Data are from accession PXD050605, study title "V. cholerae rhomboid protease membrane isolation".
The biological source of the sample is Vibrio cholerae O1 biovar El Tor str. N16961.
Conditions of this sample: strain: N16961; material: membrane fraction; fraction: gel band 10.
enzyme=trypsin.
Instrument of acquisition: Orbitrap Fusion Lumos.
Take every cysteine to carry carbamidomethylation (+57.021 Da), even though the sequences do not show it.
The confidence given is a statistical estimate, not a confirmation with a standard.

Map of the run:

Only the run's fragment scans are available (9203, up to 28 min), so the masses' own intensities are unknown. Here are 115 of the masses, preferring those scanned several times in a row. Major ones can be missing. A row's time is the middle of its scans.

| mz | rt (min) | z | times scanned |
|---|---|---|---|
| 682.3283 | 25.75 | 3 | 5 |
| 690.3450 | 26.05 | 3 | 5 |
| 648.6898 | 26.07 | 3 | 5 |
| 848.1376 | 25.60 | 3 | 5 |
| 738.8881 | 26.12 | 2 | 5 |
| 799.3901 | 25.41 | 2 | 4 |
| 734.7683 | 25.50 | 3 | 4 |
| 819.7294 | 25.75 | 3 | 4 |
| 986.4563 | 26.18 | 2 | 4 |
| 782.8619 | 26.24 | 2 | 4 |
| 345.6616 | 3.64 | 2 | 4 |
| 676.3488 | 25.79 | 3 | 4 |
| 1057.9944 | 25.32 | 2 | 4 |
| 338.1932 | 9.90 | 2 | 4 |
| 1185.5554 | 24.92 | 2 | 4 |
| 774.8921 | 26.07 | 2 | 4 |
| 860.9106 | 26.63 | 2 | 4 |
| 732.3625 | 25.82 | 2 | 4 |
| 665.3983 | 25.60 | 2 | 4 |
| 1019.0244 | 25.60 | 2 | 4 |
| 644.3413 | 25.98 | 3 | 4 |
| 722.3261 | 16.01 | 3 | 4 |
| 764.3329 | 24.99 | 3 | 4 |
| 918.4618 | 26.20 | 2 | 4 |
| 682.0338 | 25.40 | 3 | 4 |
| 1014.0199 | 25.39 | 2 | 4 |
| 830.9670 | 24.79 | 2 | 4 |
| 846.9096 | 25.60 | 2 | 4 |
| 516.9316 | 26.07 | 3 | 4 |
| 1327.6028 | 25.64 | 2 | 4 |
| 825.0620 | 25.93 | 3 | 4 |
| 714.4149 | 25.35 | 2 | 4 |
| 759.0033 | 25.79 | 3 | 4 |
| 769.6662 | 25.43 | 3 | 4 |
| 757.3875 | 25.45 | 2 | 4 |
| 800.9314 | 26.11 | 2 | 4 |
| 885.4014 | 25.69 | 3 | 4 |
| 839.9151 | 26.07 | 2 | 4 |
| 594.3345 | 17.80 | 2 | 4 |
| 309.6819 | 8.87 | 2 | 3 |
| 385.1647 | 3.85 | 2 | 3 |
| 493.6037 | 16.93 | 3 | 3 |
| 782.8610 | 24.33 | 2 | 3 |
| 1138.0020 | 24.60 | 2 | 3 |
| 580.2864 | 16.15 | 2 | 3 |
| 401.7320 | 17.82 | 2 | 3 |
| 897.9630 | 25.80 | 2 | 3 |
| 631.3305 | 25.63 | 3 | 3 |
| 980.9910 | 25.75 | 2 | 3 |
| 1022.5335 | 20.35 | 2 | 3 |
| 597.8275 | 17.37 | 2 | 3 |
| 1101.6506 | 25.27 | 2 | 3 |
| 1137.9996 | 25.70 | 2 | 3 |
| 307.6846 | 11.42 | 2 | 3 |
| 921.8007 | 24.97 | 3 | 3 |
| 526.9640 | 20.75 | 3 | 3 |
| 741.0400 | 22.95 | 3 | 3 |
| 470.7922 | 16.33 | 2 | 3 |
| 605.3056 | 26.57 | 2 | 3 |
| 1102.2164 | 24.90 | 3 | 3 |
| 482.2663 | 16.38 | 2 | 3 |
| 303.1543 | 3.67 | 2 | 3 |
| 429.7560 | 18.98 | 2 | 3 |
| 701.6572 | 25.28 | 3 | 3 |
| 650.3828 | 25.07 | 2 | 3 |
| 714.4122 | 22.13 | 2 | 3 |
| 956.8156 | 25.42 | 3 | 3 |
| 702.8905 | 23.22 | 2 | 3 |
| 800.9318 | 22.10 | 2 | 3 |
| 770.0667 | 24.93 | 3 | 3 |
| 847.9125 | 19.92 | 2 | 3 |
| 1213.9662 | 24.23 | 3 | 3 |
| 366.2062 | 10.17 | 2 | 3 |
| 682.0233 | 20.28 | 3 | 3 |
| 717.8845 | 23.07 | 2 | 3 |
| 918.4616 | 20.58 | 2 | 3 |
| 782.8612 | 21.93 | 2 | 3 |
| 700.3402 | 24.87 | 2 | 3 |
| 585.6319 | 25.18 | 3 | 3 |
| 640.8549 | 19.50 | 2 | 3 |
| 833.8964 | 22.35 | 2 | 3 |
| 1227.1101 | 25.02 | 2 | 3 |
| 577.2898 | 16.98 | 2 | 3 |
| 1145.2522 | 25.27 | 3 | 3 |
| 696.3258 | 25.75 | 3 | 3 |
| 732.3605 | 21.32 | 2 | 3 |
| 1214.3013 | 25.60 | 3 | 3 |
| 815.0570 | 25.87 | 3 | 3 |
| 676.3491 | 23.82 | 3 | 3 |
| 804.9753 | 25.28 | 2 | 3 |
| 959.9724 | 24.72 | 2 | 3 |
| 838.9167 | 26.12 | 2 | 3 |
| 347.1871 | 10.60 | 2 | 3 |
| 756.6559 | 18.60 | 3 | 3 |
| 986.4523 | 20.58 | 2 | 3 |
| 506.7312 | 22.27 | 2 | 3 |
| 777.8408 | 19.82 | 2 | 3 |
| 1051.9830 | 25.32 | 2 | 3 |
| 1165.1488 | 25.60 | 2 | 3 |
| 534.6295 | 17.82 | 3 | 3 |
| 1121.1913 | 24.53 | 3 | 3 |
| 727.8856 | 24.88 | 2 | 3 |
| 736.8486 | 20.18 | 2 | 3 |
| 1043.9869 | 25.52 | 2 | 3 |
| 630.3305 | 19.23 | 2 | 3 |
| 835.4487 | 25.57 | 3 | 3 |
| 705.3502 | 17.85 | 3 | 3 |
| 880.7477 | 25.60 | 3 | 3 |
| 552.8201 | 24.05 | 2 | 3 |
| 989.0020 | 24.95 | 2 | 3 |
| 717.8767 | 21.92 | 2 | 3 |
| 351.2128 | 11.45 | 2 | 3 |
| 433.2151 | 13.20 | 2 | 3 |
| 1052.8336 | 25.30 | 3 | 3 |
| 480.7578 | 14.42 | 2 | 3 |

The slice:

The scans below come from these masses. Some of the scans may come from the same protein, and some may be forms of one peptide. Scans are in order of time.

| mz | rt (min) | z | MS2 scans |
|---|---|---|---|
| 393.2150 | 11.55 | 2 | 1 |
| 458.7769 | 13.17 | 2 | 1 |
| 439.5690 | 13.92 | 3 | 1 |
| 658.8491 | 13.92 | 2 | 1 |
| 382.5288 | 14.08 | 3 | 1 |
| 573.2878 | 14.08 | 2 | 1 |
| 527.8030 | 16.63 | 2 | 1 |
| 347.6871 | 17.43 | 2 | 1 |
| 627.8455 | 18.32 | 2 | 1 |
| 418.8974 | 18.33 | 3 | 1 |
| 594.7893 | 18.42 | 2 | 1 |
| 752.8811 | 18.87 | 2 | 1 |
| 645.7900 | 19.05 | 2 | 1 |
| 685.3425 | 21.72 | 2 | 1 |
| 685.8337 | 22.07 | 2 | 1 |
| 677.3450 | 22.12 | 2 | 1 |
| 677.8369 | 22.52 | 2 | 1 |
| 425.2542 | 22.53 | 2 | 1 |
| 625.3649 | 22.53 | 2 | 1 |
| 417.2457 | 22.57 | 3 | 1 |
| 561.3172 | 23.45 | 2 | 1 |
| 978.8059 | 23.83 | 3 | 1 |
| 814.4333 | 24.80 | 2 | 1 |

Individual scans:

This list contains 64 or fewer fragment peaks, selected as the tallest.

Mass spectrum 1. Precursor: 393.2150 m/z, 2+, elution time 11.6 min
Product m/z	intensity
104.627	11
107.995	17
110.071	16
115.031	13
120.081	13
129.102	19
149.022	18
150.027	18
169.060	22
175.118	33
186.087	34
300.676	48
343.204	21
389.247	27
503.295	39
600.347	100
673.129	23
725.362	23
Possible identities:
- ANPNLTR	secure, 98%
From: Transcriptional regulator, TetR family (VC_1741, Q9KRA1)
Peak identities: b2-NH3 (169.06) | y1 (175.12) | b2 (186.09) | y5++ (300.68) | y3 (389.25) | y4 (503.30) | y5 (600.35)

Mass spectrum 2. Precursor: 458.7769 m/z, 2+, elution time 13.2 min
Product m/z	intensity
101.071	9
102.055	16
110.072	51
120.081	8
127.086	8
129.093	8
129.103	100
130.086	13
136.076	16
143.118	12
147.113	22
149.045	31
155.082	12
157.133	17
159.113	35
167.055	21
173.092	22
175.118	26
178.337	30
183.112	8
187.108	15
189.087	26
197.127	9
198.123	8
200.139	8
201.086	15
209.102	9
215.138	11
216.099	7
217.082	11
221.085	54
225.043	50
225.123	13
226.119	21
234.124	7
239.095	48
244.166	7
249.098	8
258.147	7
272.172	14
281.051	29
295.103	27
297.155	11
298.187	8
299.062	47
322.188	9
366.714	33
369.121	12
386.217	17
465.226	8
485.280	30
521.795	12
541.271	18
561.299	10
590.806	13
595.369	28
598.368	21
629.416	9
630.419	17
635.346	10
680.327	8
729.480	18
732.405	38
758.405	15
Possible identities:
- KRFVNPR	favoured, 65%
From: Phage integrase family (ERS013201_02296, A0A655Y3F8), if the peptide is right
Peak identities: immonium F (120.08) | y1 (175.12) | y2 (272.17) | y3 (386.22) | y4 (485.28)

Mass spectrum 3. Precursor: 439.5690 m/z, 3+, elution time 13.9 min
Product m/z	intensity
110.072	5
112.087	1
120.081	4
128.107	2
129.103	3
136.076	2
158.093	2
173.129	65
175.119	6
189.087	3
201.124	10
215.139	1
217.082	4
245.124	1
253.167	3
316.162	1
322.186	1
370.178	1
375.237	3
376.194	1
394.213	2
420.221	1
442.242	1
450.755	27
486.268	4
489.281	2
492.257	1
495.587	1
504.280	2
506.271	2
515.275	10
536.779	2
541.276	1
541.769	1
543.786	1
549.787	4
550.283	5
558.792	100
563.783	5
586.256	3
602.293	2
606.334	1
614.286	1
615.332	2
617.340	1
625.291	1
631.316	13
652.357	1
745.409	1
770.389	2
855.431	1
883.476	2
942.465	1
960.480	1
Possible identities:
- SLSELRPNGTSR	secure, 99%
From: Transcriptional regulator, TetR family (VC_1741, Q9KRA1)
Peak identities: immonium R-NH3 (112.09) | y1-NH3 (158.09) | a2 (173.13) | y1 (175.12) | TS internal (189.09) | b2 (201.12) | SE internal (217.08) | y2-NH3 (245.12) | y6++ (316.16) | y7++ (394.21) | y4 (420.22) | y8-NH3++ (442.24) | y8++ (450.76) | SELR internal (486.27) | y9-H2O++ (506.27) | y9++ (515.28) | y10-H2O++ (549.79) | y10-NH3++ (550.28) | y10++ (558.79) | y11-H2O++ (606.33) | y6-NH3 (614.29) | y11++ (615.33) | y6 (631.32) | y7-NH3 (770.39) | y8-NH3 (883.48)

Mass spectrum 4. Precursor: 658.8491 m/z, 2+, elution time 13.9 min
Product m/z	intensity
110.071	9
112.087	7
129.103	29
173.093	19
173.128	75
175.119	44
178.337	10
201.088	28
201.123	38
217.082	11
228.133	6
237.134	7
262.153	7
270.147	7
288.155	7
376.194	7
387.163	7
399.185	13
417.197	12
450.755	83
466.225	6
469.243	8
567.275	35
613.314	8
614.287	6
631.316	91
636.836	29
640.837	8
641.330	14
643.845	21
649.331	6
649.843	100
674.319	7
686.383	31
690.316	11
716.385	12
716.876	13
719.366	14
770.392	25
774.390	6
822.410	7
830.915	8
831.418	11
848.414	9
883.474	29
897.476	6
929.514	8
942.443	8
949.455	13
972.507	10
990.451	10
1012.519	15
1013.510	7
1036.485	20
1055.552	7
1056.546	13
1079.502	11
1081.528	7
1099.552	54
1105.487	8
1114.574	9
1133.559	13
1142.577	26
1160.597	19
The same neutral mass as scan 3, in a different charge state and at about the same time. Recurring here: that scan's b2, y1, y6 and y8++.
Possible identities:
- SLSELRPNGTSR	secure, 99%
From: Transcriptional regulator, TetR family (VC_1741, Q9KRA1)
Peak identities: immonium R-NH3 (112.09) | a2 (173.13) | y1 (175.12) | b2 (201.12) | SE internal (217.08) | y2 (262.15) | b3-H2O (270.15) | b3 (288.16) | b4-H2O (399.19) | b4 (417.20) | y8++ (450.76) | b9-NH3++ (469.24) | y6-NH3 (614.29) | y6 (631.32) | precursor-H2O++ (649.84) | b6 (686.38) | y7-NH3 (770.39) | y8-NH3 (883.47) | b8 (897.48) | y9-NH3 (1012.52) | b10 (1055.55) | y10-NH3 (1099.55) | b11 (1142.58)

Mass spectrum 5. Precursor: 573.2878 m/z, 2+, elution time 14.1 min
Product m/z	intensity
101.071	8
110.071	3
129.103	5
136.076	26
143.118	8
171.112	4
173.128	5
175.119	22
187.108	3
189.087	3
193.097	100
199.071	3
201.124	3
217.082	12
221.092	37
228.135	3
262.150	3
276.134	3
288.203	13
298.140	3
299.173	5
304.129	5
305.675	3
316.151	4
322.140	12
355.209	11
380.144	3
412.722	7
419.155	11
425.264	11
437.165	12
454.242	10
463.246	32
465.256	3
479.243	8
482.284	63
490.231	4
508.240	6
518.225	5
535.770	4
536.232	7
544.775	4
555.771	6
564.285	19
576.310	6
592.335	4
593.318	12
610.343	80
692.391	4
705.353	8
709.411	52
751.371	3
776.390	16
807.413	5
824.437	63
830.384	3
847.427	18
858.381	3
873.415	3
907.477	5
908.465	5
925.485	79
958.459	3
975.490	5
Possible identities:
- GYTDVQGHLR	secure, 99%
From: Transcriptional regulator, TetR family (VC_1741, Q9KRA1)
Peak identities: immonium Q (101.07) | immonium H (110.07) | immonium Y (136.08) | y1 (175.12) | TD-CO internal (189.09) | a2 (193.10) | TD-H2O internal (199.07) | TD internal (217.08) | b2 (221.09) | VQ internal (228.14) | y2 (288.20) | TDV-H2O internal (298.14) | b3-H2O (304.13) | y5++ (305.68) | TDV internal (316.15) | b3 (322.14) | y6++ (355.21) | YTD internal (380.14) | y7++ (412.72) | b4-H2O (419.16) | y3 (425.26) | b4 (437.17) | y8-H2O++ (454.24) | y8++ (463.25) | y4-NH3 (465.26) | y4 (482.28) | a5 (508.24) | b5-H2O (518.23) | y9-H2O++ (535.77) | b5 (536.23) | y9++ (544.78) | precursor-H2O++ (564.29) | y5-NH3 (593.32) | y5 (610.34) | y6-NH3 (692.39) | y6 (709.41) | y7-NH3 (807.41) | y7 (824.44) | a8 (830.38) | b8 (858.38) | y8-H2O (907.48) | y8-NH3 (908.47) | y8 (925.49)

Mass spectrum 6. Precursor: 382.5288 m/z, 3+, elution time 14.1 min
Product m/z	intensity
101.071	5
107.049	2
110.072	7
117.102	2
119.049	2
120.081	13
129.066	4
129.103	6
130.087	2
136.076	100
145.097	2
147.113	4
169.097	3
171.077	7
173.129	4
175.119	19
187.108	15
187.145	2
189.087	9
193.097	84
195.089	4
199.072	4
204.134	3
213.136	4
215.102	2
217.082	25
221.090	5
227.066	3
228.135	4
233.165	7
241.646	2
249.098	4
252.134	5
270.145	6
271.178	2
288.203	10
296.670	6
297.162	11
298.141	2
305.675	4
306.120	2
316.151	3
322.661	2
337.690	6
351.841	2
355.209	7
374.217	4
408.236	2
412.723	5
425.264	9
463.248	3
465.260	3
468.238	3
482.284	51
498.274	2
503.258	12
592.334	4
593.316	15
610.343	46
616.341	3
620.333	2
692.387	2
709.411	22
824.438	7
Same neutral mass as scan 5, in a different charge state and at about the same time. The peaks in common include scan 5's y4, y5, y5++, y6, y6++, y7, y7++ and y8++.
Possible identities:
- GYTDVQGHLR	secure, 99%
From: Transcriptional regulator, TetR family (VC_1741, Q9KRA1)
Peak identities: immonium Q (101.07) | immonium H (110.07) | immonium Y (136.08) | y1 (175.12) | DV-CO internal (187.11) | TD-CO internal (189.09) | a2 (193.10) | GH internal (195.09) | TD-H2O internal (199.07) | y3++ (213.14) | DV internal (215.10) | TD internal (217.08) | b2 (221.09) | VQ internal (228.14) | y4++ (241.65) | y2-NH3 (271.18) | y2 (288.20) | y5-NH3++ (297.16) | TDV-H2O internal (298.14) | y5++ (305.68) | TDV internal (316.15) | y6++ (355.21) | y3-NH3 (408.24) | y7++ (412.72) | y3 (425.26) | y8++ (463.25) | y4-NH3 (465.26) | y4 (482.28) | y5-NH3 (593.32) | y5 (610.34) | y6-NH3 (692.39) | y6 (709.41) | y7 (824.44)

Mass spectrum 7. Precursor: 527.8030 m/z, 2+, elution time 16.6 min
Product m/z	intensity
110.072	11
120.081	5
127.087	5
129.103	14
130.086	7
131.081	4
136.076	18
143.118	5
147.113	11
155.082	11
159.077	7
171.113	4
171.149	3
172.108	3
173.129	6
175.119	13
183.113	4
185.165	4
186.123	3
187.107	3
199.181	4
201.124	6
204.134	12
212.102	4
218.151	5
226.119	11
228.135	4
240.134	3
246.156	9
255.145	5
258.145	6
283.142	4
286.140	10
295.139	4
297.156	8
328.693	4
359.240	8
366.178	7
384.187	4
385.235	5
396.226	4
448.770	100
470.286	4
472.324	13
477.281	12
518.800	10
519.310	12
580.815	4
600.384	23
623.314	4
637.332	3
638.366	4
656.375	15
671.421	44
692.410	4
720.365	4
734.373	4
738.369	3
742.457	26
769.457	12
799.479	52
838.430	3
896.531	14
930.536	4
Possible identities:
- TGPGAAQLIAR	secure, 99%
From: Arginine repressor (argR, Q9KUT4)
Peak identities: GP-CO internal (127.09) | a2 (131.08) | GP internal (155.08) | b2 (159.08) | y1 (175.12) | GPG internal (212.10) | PGA internal (226.12) | a3 (228.14) | y2 (246.16) | GPGA internal (283.14) | b4-H2O (295.14) | PGAA internal (297.16) | y3 (359.24) | b5-H2O (366.18) | b5 (384.19) | y9++ (448.77) | y4 (472.32) | y10++ (477.28) | precursor-H2O++ (518.80) | y5 (600.38) | y6 (671.42) | y7 (742.46) | y8 (799.48) | y9 (896.53)

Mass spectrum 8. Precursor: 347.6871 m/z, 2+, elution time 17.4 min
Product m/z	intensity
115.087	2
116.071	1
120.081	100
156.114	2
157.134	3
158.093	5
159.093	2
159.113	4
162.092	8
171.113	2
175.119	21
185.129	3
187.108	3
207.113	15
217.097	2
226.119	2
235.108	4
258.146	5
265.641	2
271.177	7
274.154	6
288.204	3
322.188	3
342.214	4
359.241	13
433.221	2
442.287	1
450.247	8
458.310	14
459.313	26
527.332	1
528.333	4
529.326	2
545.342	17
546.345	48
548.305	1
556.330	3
Possible identities: no confident match

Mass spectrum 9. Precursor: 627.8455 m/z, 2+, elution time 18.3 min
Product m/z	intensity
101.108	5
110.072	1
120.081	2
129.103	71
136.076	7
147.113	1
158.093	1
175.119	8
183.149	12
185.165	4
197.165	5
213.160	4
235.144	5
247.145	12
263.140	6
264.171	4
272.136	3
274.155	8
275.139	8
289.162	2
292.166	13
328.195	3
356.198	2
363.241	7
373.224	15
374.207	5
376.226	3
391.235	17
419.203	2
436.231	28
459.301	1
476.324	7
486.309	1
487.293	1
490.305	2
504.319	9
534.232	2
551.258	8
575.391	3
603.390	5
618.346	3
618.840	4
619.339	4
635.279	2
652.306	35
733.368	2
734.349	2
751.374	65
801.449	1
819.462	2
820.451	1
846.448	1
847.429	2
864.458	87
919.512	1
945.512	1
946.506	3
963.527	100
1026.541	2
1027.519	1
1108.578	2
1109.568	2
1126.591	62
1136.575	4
Possible identities:
- KYVIVTDFNR	secure, 99%
From: Chemotaxis protein CheV (VC_1602, Q9KRN4)
Peak identities: a1 (101.11) | immonium F (120.08) | immonium Y (136.08) | y1-NH3 (158.09) | y1 (175.12) | VI-CO internal (185.17) | VI internal (213.16) | YV-CO internal (235.14) | YV internal (263.14) | a2 (264.17) | y2-NH3 (272.14) | b2-H2O (274.16) | b2-NH3 (275.14) | y2 (289.16) | b2 (292.17) | a3 (363.24) | b3-H2O (373.22) | b3-NH3 (374.21) | YVI internal (376.23) | b3 (391.24) | y3-NH3 (419.20) | y3 (436.23) | a4 (476.32) | b4-H2O (486.31) | b4-NH3 (487.29) | b4 (504.32) | y4-NH3 (534.23) | y4 (551.26) | a5 (575.39) | b5 (603.39) | precursor-H2O++ (618.84) | precursor-NH3++ (619.34) | y5-NH3 (635.28) | y5 (652.31) | y6-H2O (733.37) | y6-NH3 (734.35) | y6 (751.37) | b7-H2O (801.45) | b7 (819.46) | y7-H2O (846.45) | y7-NH3 (847.43) | y7 (864.46) | y8-H2O (945.51) | y8-NH3 (946.51) | y8 (963.53) | y9-H2O (1108.58) | y9-NH3 (1109.57) | y9 (1126.59)

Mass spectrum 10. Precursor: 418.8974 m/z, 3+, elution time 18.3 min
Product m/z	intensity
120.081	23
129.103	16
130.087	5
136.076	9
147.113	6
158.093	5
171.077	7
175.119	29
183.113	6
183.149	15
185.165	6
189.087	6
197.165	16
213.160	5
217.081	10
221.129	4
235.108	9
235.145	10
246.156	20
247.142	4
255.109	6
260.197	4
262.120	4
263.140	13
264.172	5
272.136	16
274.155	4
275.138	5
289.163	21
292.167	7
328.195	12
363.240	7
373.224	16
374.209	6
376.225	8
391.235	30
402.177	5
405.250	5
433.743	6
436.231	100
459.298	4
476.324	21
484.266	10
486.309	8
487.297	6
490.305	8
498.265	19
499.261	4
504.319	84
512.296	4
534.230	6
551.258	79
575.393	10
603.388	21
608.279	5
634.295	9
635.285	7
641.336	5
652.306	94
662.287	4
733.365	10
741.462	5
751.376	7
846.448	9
Same neutral mass as scan 9, at another charge and at about the same time. Shared peaks include that scan's b4, b5, y1, y2, y3, y4, y5 and y6.
Possible identities:
- KYVIVTDFNR	probable, 90%
From: Chemotaxis protein CheV (VC_1602, Q9KRN4)
Peak identities: immonium F (120.08) | immonium Y (136.08) | y1-NH3 (158.09) | y1 (175.12) | VI-CO internal (185.17) | TD-CO internal (189.09) | VI internal (213.16) | TD internal (217.08) | YV-CO internal (235.15) | FN internal (262.12) | YV internal (263.14) | a2 (264.17) | y2-NH3 (272.14) | b2-H2O (274.16) | b2-NH3 (275.14) | y2 (289.16) | b2 (292.17) | a3 (363.24) | b3-H2O (373.22) | b3-NH3 (374.21) | YVI internal (376.23) | b3 (391.24) | y3 (436.23) | a4 (476.32) | b4-H2O (486.31) | b4-NH3 (487.30) | b4 (504.32) | y4-NH3 (534.23) | y4 (551.26) | a5 (575.39) | b5 (603.39) | y5-H2O (634.30) | y5-NH3 (635.29) | y5 (652.31) | y6-H2O (733.37) | y6 (751.38) | y7-H2O (846.45)

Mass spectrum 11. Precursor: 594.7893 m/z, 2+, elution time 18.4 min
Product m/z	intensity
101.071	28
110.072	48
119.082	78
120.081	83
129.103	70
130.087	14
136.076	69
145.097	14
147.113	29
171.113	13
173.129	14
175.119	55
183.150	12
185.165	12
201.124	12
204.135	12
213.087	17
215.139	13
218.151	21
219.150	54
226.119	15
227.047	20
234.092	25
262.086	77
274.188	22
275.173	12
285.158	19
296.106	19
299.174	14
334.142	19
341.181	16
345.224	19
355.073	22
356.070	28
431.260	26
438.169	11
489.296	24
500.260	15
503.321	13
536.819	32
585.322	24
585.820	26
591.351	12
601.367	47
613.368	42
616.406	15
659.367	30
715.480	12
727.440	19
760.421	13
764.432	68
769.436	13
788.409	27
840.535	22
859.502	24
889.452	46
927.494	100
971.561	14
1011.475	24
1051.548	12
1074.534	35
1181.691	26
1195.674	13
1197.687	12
Possible identities:
- TCYYGINVAK	secure, 99%
From: Chemotaxis protein CheV (VC_1602, Q9KRN4)
Peak identities: y1-H2O (129.10) | y1-NH3 (130.09) | immonium Y (136.08) | y1 (147.11) | y2-NH3 (201.12) | y2 (218.15) | a2 (234.09) | b2 (262.09) | GIN internal (285.16) | y4 (431.26) | y6 (601.37) | y7 (764.43) | y8 (927.49)

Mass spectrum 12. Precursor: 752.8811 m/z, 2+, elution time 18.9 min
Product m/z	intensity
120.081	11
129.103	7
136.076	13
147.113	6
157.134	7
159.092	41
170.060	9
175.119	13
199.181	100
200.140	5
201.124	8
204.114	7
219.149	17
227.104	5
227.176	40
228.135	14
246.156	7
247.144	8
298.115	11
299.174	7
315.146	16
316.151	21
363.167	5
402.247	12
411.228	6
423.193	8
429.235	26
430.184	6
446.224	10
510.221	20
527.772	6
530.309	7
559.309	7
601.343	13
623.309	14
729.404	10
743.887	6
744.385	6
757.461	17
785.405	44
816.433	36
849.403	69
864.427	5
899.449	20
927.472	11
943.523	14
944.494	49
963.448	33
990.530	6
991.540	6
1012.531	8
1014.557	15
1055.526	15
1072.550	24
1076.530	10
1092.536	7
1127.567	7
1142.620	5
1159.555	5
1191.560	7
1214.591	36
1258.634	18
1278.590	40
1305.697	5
Possible identities:
- IISDINPELSM[Oxidation]EK	secure, 99%
From: Chemotaxis protein CheV (VC_1602, Q9KRN4)
Peak identities: y1-H2O (129.10) | y1 (147.11) | a2 (199.18) | b2 (227.18) | ISD internal (316.15) | b4-H2O (411.23) | y3 (423.19) | b4 (429.24) | y4-CH4SO (446.22) | y4 (510.22) | y5-CH4SO (559.31) | y5 (623.31) | y7-CH4SO (785.41) | y7 (849.40) | y8-CH4SO (899.45) | y8 (963.45) | y9-CH4SO (1012.53) | y9 (1076.53) | y10-CH4SO (1127.57) | y10 (1191.56) | y11-CH4SO (1214.59) | y11 (1278.59)

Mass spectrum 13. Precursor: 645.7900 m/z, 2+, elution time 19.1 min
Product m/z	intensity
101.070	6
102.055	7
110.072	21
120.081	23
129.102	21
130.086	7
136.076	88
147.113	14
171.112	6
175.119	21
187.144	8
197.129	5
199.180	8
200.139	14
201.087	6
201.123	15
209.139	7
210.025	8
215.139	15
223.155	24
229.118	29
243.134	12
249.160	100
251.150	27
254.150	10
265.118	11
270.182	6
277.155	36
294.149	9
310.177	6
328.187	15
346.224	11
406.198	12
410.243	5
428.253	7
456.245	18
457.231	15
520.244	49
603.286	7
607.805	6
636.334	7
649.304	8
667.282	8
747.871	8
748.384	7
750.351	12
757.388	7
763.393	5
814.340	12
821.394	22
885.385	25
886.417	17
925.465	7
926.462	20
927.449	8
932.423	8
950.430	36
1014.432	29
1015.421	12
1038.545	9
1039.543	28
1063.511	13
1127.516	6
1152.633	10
Possible identities:
- YLEAFM[Oxidation]PEM[Oxidation]K	secure, 99%
From: Transcriptional regulator, TetR family (VC_1741, Q9KRA1)
Peak identities: immonium E (102.06) | immonium F (120.08) | y1-H2O (129.10) | y1-NH3 (130.09) | immonium Y (136.08) | y1 (147.11) | EA internal (201.09) | LE-CO internal (215.14) | LE internal (243.13) | a2 (249.16) | b2 (277.16) | y2 (294.15) | b3 (406.20) | y4-CH4SO (456.25) | y4 (520.24) | y5-CH4SO (603.29) | y5 (667.28) | y6-CH4SO (750.35) | y6 (814.34) | y7 (885.39) | y8-CH4SO (950.43) | y8 (1014.43) | y9-CH4SO (1063.51) | y9 (1127.52)

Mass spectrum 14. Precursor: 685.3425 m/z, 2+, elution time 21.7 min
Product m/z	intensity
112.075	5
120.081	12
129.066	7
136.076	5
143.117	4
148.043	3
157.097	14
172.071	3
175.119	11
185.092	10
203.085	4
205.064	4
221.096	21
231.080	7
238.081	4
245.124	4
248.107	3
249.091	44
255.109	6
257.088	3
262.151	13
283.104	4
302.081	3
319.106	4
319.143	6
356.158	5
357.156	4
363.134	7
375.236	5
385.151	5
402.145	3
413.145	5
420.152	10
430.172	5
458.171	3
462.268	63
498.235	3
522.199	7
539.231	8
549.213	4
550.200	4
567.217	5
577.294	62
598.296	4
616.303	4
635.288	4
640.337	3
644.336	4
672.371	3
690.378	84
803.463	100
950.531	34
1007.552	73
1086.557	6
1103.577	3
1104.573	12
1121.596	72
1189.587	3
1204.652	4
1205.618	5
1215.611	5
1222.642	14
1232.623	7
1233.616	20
Possible identities:
- M[Oxidation]TNGFLIDSISR	secure, 99%
From: Chemotaxis protein CheV (VC_1602, Q9KRN4)
Peak identities: immonium F (120.08) | NG internal (172.07) | y1 (175.12) | b2-CH4SO (185.09) | a2 (221.10) | b2-H2O (231.08) | y2-NH3 (245.12) | b2 (249.09) | y2 (262.15) | NGF internal (319.14) | b4-CH4SO (356.16) | b3 (363.13) | y3 (375.24) | b4-H2O (402.15) | b4 (420.15) | y4 (462.27) | b5-H2O (549.21) | b5-NH3 (550.20) | y5 (577.29) | y6-H2O (672.37) | y6 (690.38) | y7 (803.46) | y8 (950.53) | y9 (1007.55) | y10-H2O (1103.58) | y10-NH3 (1104.57) | y10 (1121.60) | y11-NH3 (1205.62) | y11 (1222.64)

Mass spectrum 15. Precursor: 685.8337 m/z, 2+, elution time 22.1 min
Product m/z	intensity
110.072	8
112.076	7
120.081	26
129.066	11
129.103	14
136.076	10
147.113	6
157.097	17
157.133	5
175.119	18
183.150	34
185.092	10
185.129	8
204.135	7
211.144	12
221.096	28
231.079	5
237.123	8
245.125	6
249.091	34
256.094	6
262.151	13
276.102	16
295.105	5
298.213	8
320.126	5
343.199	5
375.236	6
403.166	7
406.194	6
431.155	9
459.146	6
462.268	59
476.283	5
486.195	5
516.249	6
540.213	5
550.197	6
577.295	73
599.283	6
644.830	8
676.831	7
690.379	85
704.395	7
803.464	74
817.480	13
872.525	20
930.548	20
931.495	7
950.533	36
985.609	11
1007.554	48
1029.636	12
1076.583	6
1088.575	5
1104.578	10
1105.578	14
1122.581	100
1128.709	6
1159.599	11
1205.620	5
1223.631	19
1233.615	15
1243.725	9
Against scan 14, this peptide measures about 0.98 Da heavier. Shared peaks include that scan's y2, y3, y4, y5, y6, y7, y8 and y9. Shifted by that mass: scan 14's y10 to 1122.58, y11 to 1223.63.
Possible identities:
- M[Oxidation]TN[Deamidated]GFLIDSISR	secure, 99%
From: Chemotaxis protein CheV (VC_1602, Q9KRN4)
Peak identities: immonium F (120.08) | y1 (175.12) | b2-CH4SO (185.09) | a2 (221.10) | b2-H2O (231.08) | y2-NH3 (245.13) | b2 (249.09) | y2 (262.15) | N[Deamidated]GF internal (320.13) | y3 (375.24) | y4 (462.27) | b5-H2O (550.20) | y5 (577.30) | precursor-H2O++ (676.83) | y6 (690.38) | y7 (803.46) | y8 (950.53) | y9 (1007.55) | y10-H2O (1104.58) | y10 (1122.58) | y11-H2O (1205.62) | y11 (1223.63)

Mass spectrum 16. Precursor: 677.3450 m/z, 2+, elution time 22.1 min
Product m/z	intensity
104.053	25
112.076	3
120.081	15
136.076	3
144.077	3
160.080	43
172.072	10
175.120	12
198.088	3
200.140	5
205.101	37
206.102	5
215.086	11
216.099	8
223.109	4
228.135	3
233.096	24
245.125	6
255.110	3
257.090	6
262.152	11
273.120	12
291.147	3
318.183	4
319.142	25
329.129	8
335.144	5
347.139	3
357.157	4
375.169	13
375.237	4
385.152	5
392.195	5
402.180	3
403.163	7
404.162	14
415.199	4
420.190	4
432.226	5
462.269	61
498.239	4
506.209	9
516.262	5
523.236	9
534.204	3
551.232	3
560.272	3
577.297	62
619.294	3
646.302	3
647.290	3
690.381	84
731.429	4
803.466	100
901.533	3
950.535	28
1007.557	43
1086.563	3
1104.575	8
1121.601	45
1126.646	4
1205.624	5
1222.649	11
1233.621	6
Compared with scan 14, the neutral mass is about 15.99 Da lighter. Recurring here: that scan's y4, y5, y6, y7, y8, y9, y10 and y11. Moved by the same mass: that scan's b2 to 233.10, b3 to 347.14, b4 to 404.16.
Possible identities:
- MTNGFLIDSISR	secure, 99%
From: Chemotaxis protein CheV (VC_1602, Q9KRN4)
Peak identities: immonium M (104.05) | immonium F (120.08) | NG-CO internal (144.08) | NG internal (172.07) | y1 (175.12) | TN-H2O internal (198.09) | a2 (205.10) | a2 M+1 (206.10) | b2-H2O (215.09) | TN internal (216.10) | b2 (233.10) | y2-NH3 (245.13) | TNG-H2O internal (255.11) | y2 (262.15) | TNG internal (273.12) | GFL internal (318.18) | a3 (319.14) | b3-H2O (329.13) | b3 (347.14) | y3 (375.24) | b4 (404.16) | TNGF internal (420.19) | NGFL internal (432.23) | y4 (462.27) | a5 (523.24) | b5-NH3 (534.20) | b5 (551.23) | y5-NH3 (560.27) | y5 (577.30) | b6-H2O (646.30) | b6-NH3 (647.29) | y6 (690.38) | y7 (803.47) | y8 (950.54) | y9 (1007.56) | y10-NH3 (1104.58) | y10 (1121.60) | y11-NH3 (1205.62) | y11 (1222.65)

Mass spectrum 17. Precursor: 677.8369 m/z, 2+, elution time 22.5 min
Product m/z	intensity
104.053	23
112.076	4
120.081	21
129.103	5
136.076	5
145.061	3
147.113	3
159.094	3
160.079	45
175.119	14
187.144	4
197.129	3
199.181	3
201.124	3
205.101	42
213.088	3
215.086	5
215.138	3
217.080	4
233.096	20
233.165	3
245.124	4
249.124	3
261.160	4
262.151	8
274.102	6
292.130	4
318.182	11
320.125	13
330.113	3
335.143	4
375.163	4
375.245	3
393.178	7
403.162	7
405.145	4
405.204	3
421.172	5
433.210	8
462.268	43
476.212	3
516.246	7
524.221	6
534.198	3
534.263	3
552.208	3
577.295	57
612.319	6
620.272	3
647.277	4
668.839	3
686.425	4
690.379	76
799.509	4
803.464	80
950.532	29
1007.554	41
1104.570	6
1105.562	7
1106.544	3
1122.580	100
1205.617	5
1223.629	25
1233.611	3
Compared with scan 16, the neutral mass is about 0.98 Da heavier. Recurring here: that scan's y1, y2, y4, y5, y6, y7, y8 and y9. Shifted by that mass: that scan's b4 to 405.15, b5 to 552.21, y10 to 1122.58, y11 to 1223.63.
Possible identities:
- MTN[Deamidated]GFLIDSISR	secure, 99%
From: Chemotaxis protein CheV (VC_1602, Q9KRN4)
Peak identities: immonium M (104.05) | immonium F (120.08) | y1 (175.12) | SI internal (201.12) | a2 (205.10) | b2-H2O (215.09) | TN[Deamidated] internal (217.08) | b2 (233.10) | FL-CO internal (233.17) | y2-NH3 (245.12) | FL internal (261.16) | y2 (262.15) | TN[Deamidated]G internal (274.10) | GFL internal (318.18) | a3 (320.13) | b3-H2O (330.11) | b4 (405.15) | TN[Deamidated]GF internal (421.17) | N[Deamidated]GFL internal (433.21) | y4 (462.27) | a5 (524.22) | b5-H2O (534.20) | b5 (552.21) | y5 (577.30) | y11++ (612.32) | precursor-H2O++ (668.84) | y6 (690.38) | y7 (803.46) | y8 (950.53) | y9 (1007.55) | y10-H2O (1104.57) | y10-NH3 (1105.56) | y10 (1122.58) | y11-H2O (1205.62) | y11 (1223.63)

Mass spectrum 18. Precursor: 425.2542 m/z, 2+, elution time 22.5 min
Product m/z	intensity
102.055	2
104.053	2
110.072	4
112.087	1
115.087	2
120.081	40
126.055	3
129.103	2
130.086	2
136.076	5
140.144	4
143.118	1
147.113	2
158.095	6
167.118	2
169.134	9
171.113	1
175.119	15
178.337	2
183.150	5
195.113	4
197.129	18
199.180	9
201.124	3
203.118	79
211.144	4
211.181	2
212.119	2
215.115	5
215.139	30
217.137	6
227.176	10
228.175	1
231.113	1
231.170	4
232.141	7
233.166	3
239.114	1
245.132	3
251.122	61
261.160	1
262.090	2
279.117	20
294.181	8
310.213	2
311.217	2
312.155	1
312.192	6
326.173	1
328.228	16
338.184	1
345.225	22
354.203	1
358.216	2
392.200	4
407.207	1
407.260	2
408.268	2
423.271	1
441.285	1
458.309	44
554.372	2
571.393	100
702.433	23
Possible identities:
- FMLLIGR	secure, 99%
From: Transcriptional regulator, TetR family (VC_1741, Q9KRA1)
Peak identities: immonium M (104.05) | immonium R-NH3 (112.09) | immonium F (120.08) | IG-CO internal (143.12) | y1-NH3 (158.10) | IG internal (171.11) | y1 (175.12) | LL-CO internal (199.18) | y2-NH3 (215.12) | ML-CO internal (217.14) | LL internal (227.18) | y2 (232.14) | ML internal (245.13) | a2 (251.12) | b2 (279.12) | y3 (345.23) | MLL internal (358.22) | b3 (392.20) | y4-NH3 (441.29) | y4 (458.31) | y5-NH3 (554.37) | y5 (571.39) | y6 (702.43)

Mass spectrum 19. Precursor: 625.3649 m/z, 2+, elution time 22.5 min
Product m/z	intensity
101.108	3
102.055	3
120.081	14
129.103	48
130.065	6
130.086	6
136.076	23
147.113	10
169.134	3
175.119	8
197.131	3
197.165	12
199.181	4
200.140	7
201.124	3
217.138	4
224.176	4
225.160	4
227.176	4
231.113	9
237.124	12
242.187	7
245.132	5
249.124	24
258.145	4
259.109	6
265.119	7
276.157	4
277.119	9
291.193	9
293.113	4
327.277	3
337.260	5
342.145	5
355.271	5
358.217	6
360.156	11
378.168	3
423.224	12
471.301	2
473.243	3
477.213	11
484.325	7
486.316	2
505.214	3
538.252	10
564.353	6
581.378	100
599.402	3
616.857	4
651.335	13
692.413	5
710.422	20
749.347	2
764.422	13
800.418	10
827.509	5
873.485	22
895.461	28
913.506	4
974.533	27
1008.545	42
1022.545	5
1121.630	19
Possible identities:
- KLIMILDFEK	secure, 99%
From: Chemotaxis protein CheV (VC_1602, Q9KRN4)
Peak identities: a1 (101.11) | immonium E (102.06) | immonium F (120.08) | y1-H2O (129.10) | y1-NH3 (130.09) | y1 (147.11) | LI-CO internal (199.18) | IM-CO internal (217.14) | b2-H2O (224.18) | b2-NH3 (225.16) | LI internal (227.18) | b2 (242.19) | IM internal (245.13) | FE-CO internal (249.12) | y2-H2O (258.15) | FE-H2O internal (259.11) | y2 (276.16) | FE internal (277.12) | b5-H2O++ (291.19) | a3 (327.28) | b3-H2O (337.26) | b3 (355.27) | LIM internal (358.22) | y3 (423.22) | LIMI internal (471.30) | MILD internal (473.24) | b4 (486.32) | y4 (538.25) | b5 (599.40) | precursor-NH3++ (616.86) | y5 (651.34) | y6 (764.42) | b7 (827.51) | y7 (895.46) | y8 (1008.55) | y9 (1121.63)

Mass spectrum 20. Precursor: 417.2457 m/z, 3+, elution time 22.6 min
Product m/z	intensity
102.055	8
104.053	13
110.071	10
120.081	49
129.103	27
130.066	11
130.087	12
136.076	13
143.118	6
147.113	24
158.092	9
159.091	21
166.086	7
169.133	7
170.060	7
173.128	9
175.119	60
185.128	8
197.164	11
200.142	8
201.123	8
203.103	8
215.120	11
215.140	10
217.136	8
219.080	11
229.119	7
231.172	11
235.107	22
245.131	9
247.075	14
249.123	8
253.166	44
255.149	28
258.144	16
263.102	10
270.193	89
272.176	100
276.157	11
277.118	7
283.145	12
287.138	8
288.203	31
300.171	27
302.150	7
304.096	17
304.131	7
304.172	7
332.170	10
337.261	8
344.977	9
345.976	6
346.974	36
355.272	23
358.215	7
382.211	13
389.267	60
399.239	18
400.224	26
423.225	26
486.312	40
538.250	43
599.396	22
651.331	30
The same neutral mass as scan 19, in a different charge state and at about the same time. Recurring here: scan 19's b3, b4, b5, y1, y2, y3, y4 and y5.
Possible identities:
- KLIMILDFEK	secure, 99%
From: Chemotaxis protein CheV (VC_1602, Q9KRN4)
Peak identities: immonium E (102.06) | immonium M (104.05) | immonium F (120.08) | y1-H2O (129.10) | y1-NH3 (130.09) | y1 (147.11) | b3-H2O++ (169.13) | y2-H2O (258.14) | y2 (276.16) | b3-H2O (337.26) | b3 (355.27) | LIM internal (358.22) | y3 (423.23) | b4 (486.31) | y4 (538.25) | b5 (599.40) | y5 (651.33)

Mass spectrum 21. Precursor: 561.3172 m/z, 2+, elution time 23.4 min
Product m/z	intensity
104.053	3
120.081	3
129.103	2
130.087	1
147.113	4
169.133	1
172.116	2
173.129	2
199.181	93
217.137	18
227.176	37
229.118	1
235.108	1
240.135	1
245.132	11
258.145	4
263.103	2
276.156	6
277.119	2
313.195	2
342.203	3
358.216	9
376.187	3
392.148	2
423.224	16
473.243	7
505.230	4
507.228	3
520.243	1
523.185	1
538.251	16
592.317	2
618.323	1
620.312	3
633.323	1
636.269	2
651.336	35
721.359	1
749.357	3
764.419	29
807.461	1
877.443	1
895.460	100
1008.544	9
Relative to scan 19, this peptide measures about 128.10 Da lighter. The peaks in common include scan 19's y1, y2, y3, y4, y5, y6, y7 and y8. Moved by the same mass: scan 19's b3 to 227.18 (b2 here), b4 to 358.22 (b3 here).
Possible identities:
- LIMILDFEK	secure, 99%
From: Chemotaxis protein CheV (VC_1602, Q9KRN4)
Peak identities: immonium M (104.05) | immonium F (120.08) | y1-H2O (129.10) | y1-NH3 (130.09) | y1 (147.11) | a2 (199.18) | IM-CO internal (217.14) | b2 (227.18) | LD internal (229.12) | DF-CO internal (235.11) | IM internal (245.13) | y2-H2O (258.15) | DF internal (263.10) | y2 (276.16) | FE internal (277.12) | ILD internal (342.20) | b3 (358.22) | LDF internal (376.19) | DFE internal (392.15) | y3 (423.22) | MILD internal (473.24) | LDFE internal (505.23) | y4-H2O (520.24) | y4 (538.25) | y5-H2O (633.32) | y5 (651.34) | y6 (764.42) | y7-H2O (877.44) | y7 (895.46) | y8 (1008.54)

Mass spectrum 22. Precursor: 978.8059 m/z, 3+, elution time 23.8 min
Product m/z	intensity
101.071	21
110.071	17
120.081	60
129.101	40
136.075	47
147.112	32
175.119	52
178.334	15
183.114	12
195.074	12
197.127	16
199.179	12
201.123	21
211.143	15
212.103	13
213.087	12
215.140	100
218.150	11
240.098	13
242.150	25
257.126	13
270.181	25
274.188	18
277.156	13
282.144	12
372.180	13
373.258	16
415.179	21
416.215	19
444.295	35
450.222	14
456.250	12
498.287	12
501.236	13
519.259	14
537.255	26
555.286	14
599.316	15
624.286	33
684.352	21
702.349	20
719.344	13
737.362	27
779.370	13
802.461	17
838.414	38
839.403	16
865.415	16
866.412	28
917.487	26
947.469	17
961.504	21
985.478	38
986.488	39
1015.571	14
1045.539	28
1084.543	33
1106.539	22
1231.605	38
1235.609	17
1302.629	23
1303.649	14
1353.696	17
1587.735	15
Possible identities:
- ISWNDVESPSQFLEAGEQDCVVAVVR	probable, 90%
From: Chemotaxis protein CheV (VC_1602, Q9KRN4)
Peak identities: immonium Q (101.07) | immonium F (120.08) | y1 (175.12) | b2-H2O (183.11) | b2 (201.12) | VVA internal (270.18) | y2 (274.19) | y3 (373.26) | y4 (444.30) | b4 (501.24) | PSQFLE internal (702.35) | y7 (802.46) | y8 (917.49) | y9 (1045.54) | y11 (1231.61) | y12 (1302.63)

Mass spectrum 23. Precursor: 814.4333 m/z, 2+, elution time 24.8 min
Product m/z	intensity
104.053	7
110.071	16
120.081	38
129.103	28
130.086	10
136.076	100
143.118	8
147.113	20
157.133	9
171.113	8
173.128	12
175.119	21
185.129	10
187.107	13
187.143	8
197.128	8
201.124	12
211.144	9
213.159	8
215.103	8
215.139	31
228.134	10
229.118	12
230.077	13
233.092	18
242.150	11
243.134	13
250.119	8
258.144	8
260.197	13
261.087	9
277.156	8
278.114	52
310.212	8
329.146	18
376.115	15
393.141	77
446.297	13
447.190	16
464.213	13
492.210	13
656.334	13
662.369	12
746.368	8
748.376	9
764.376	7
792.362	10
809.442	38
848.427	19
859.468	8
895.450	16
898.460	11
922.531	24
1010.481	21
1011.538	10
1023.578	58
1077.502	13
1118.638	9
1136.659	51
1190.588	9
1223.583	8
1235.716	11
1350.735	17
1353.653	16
Possible identities:
- YNDVLTLFTDSVLK	secure, 99%
From: Transcriptional regulator, TetR family (VC_1741, Q9KRA1)
Peak identities: immonium F (120.08) | y1-H2O (129.10) | y1-NH3 (130.09) | immonium Y (136.08) | y1 (147.11) | SV internal (187.11) | LT-CO internal (187.14) | LT-H2O internal (197.13) | VL internal (213.16) | DV internal (215.10) | LT internal (215.14) | ND internal (230.08) | a2 (250.12) | y2 (260.20) | b2-NH3 (261.09) | b2 (278.11) | NDV internal (329.15) | b3-NH3 (376.12) | b3 (393.14) | y4 (446.30) | a4 (464.21) | b4 (492.21) | y6 (662.37) | y7 (809.44) | y8 (922.53) | y9 (1023.58) | y10-H2O (1118.64) | y10 (1136.66) | y11 (1235.72)

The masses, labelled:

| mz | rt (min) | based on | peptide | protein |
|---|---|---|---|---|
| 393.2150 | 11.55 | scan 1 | ANPNLTR | Transcriptional regulator, TetR family (Q9KRA1) |
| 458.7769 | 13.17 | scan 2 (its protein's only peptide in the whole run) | KRFVNPR (uncertain) | Phage integrase family (A0A655Y3F8), if the peptide is right (rests on one peptide) |
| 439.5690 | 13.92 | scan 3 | SLSELRPNGTSR | Transcriptional regulator, TetR family (Q9KRA1) |
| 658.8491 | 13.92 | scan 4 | SLSELRPNGTSR | Transcriptional regulator, TetR family (Q9KRA1) |
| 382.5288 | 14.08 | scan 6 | GYTDVQGHLR | Transcriptional regulator, TetR family (Q9KRA1) |
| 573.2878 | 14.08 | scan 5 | GYTDVQGHLR | Transcriptional regulator, TetR family (Q9KRA1) |
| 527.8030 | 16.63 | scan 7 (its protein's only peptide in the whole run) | TGPGAAQLIAR | argR (rests on one peptide) |
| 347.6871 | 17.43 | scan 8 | unassigned | - |
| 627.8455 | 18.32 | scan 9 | KYVIVTDFNR | Chemotaxis protein CheV (Q9KRN4) |
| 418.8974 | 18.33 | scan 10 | KYVIVTDFNR | Chemotaxis protein CheV (Q9KRN4) |
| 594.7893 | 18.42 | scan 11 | TCYYGINVAK | Chemotaxis protein CheV (Q9KRN4) |
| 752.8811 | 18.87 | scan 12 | IISDINPELSM[Oxidation]EK | Chemotaxis protein CheV (Q9KRN4) |
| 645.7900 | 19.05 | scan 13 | YLEAFM[Oxidation]PEM[Oxidation]K | Transcriptional regulator, TetR family (Q9KRA1) |
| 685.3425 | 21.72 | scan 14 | M[Oxidation]TNGFLIDSISR | Chemotaxis protein CheV (Q9KRN4) |
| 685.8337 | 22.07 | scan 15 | M[Oxidation]TN[Deamidated]GFLIDSISR | Chemotaxis protein CheV (Q9KRN4) |
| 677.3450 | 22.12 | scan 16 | MTNGFLIDSISR | Chemotaxis protein CheV (Q9KRN4) |
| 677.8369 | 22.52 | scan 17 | MTN[Deamidated]GFLIDSISR | Chemotaxis protein CheV (Q9KRN4) |
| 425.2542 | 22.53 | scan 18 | FMLLIGR | Transcriptional regulator, TetR family (Q9KRA1) |
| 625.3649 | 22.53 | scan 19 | KLIMILDFEK | Chemotaxis protein CheV (Q9KRN4) |
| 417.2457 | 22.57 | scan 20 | KLIMILDFEK | Chemotaxis protein CheV (Q9KRN4) |
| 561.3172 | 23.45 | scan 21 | LIMILDFEK | Chemotaxis protein CheV (Q9KRN4) |
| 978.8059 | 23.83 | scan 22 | ISWNDVESPSQFLEAGEQDCVVAVVR | Chemotaxis protein CheV (Q9KRN4) |
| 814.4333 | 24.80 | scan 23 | YNDVLTLFTDSVLK | Transcriptional regulator, TetR family (Q9KRA1) |

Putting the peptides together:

- Scans 1, 3, 4, 5, 6, 13, 18 and 23: 6 peptides of Transcriptional regulator, TetR family (VC_1741, Q9KRA1). These scans cover residues 77-86, 113-141 and 148-168 of its 224 residues.
- Scans 9, 10, 11, 12, 14, 15, 16, 17, 19, 20, 21 and 22: 7 peptides of Chemotaxis protein CheV (VC_1602, Q9KRN4). These scans cover residues 38-47, 98-119, 123-148 and 152-174 of its 328 residues.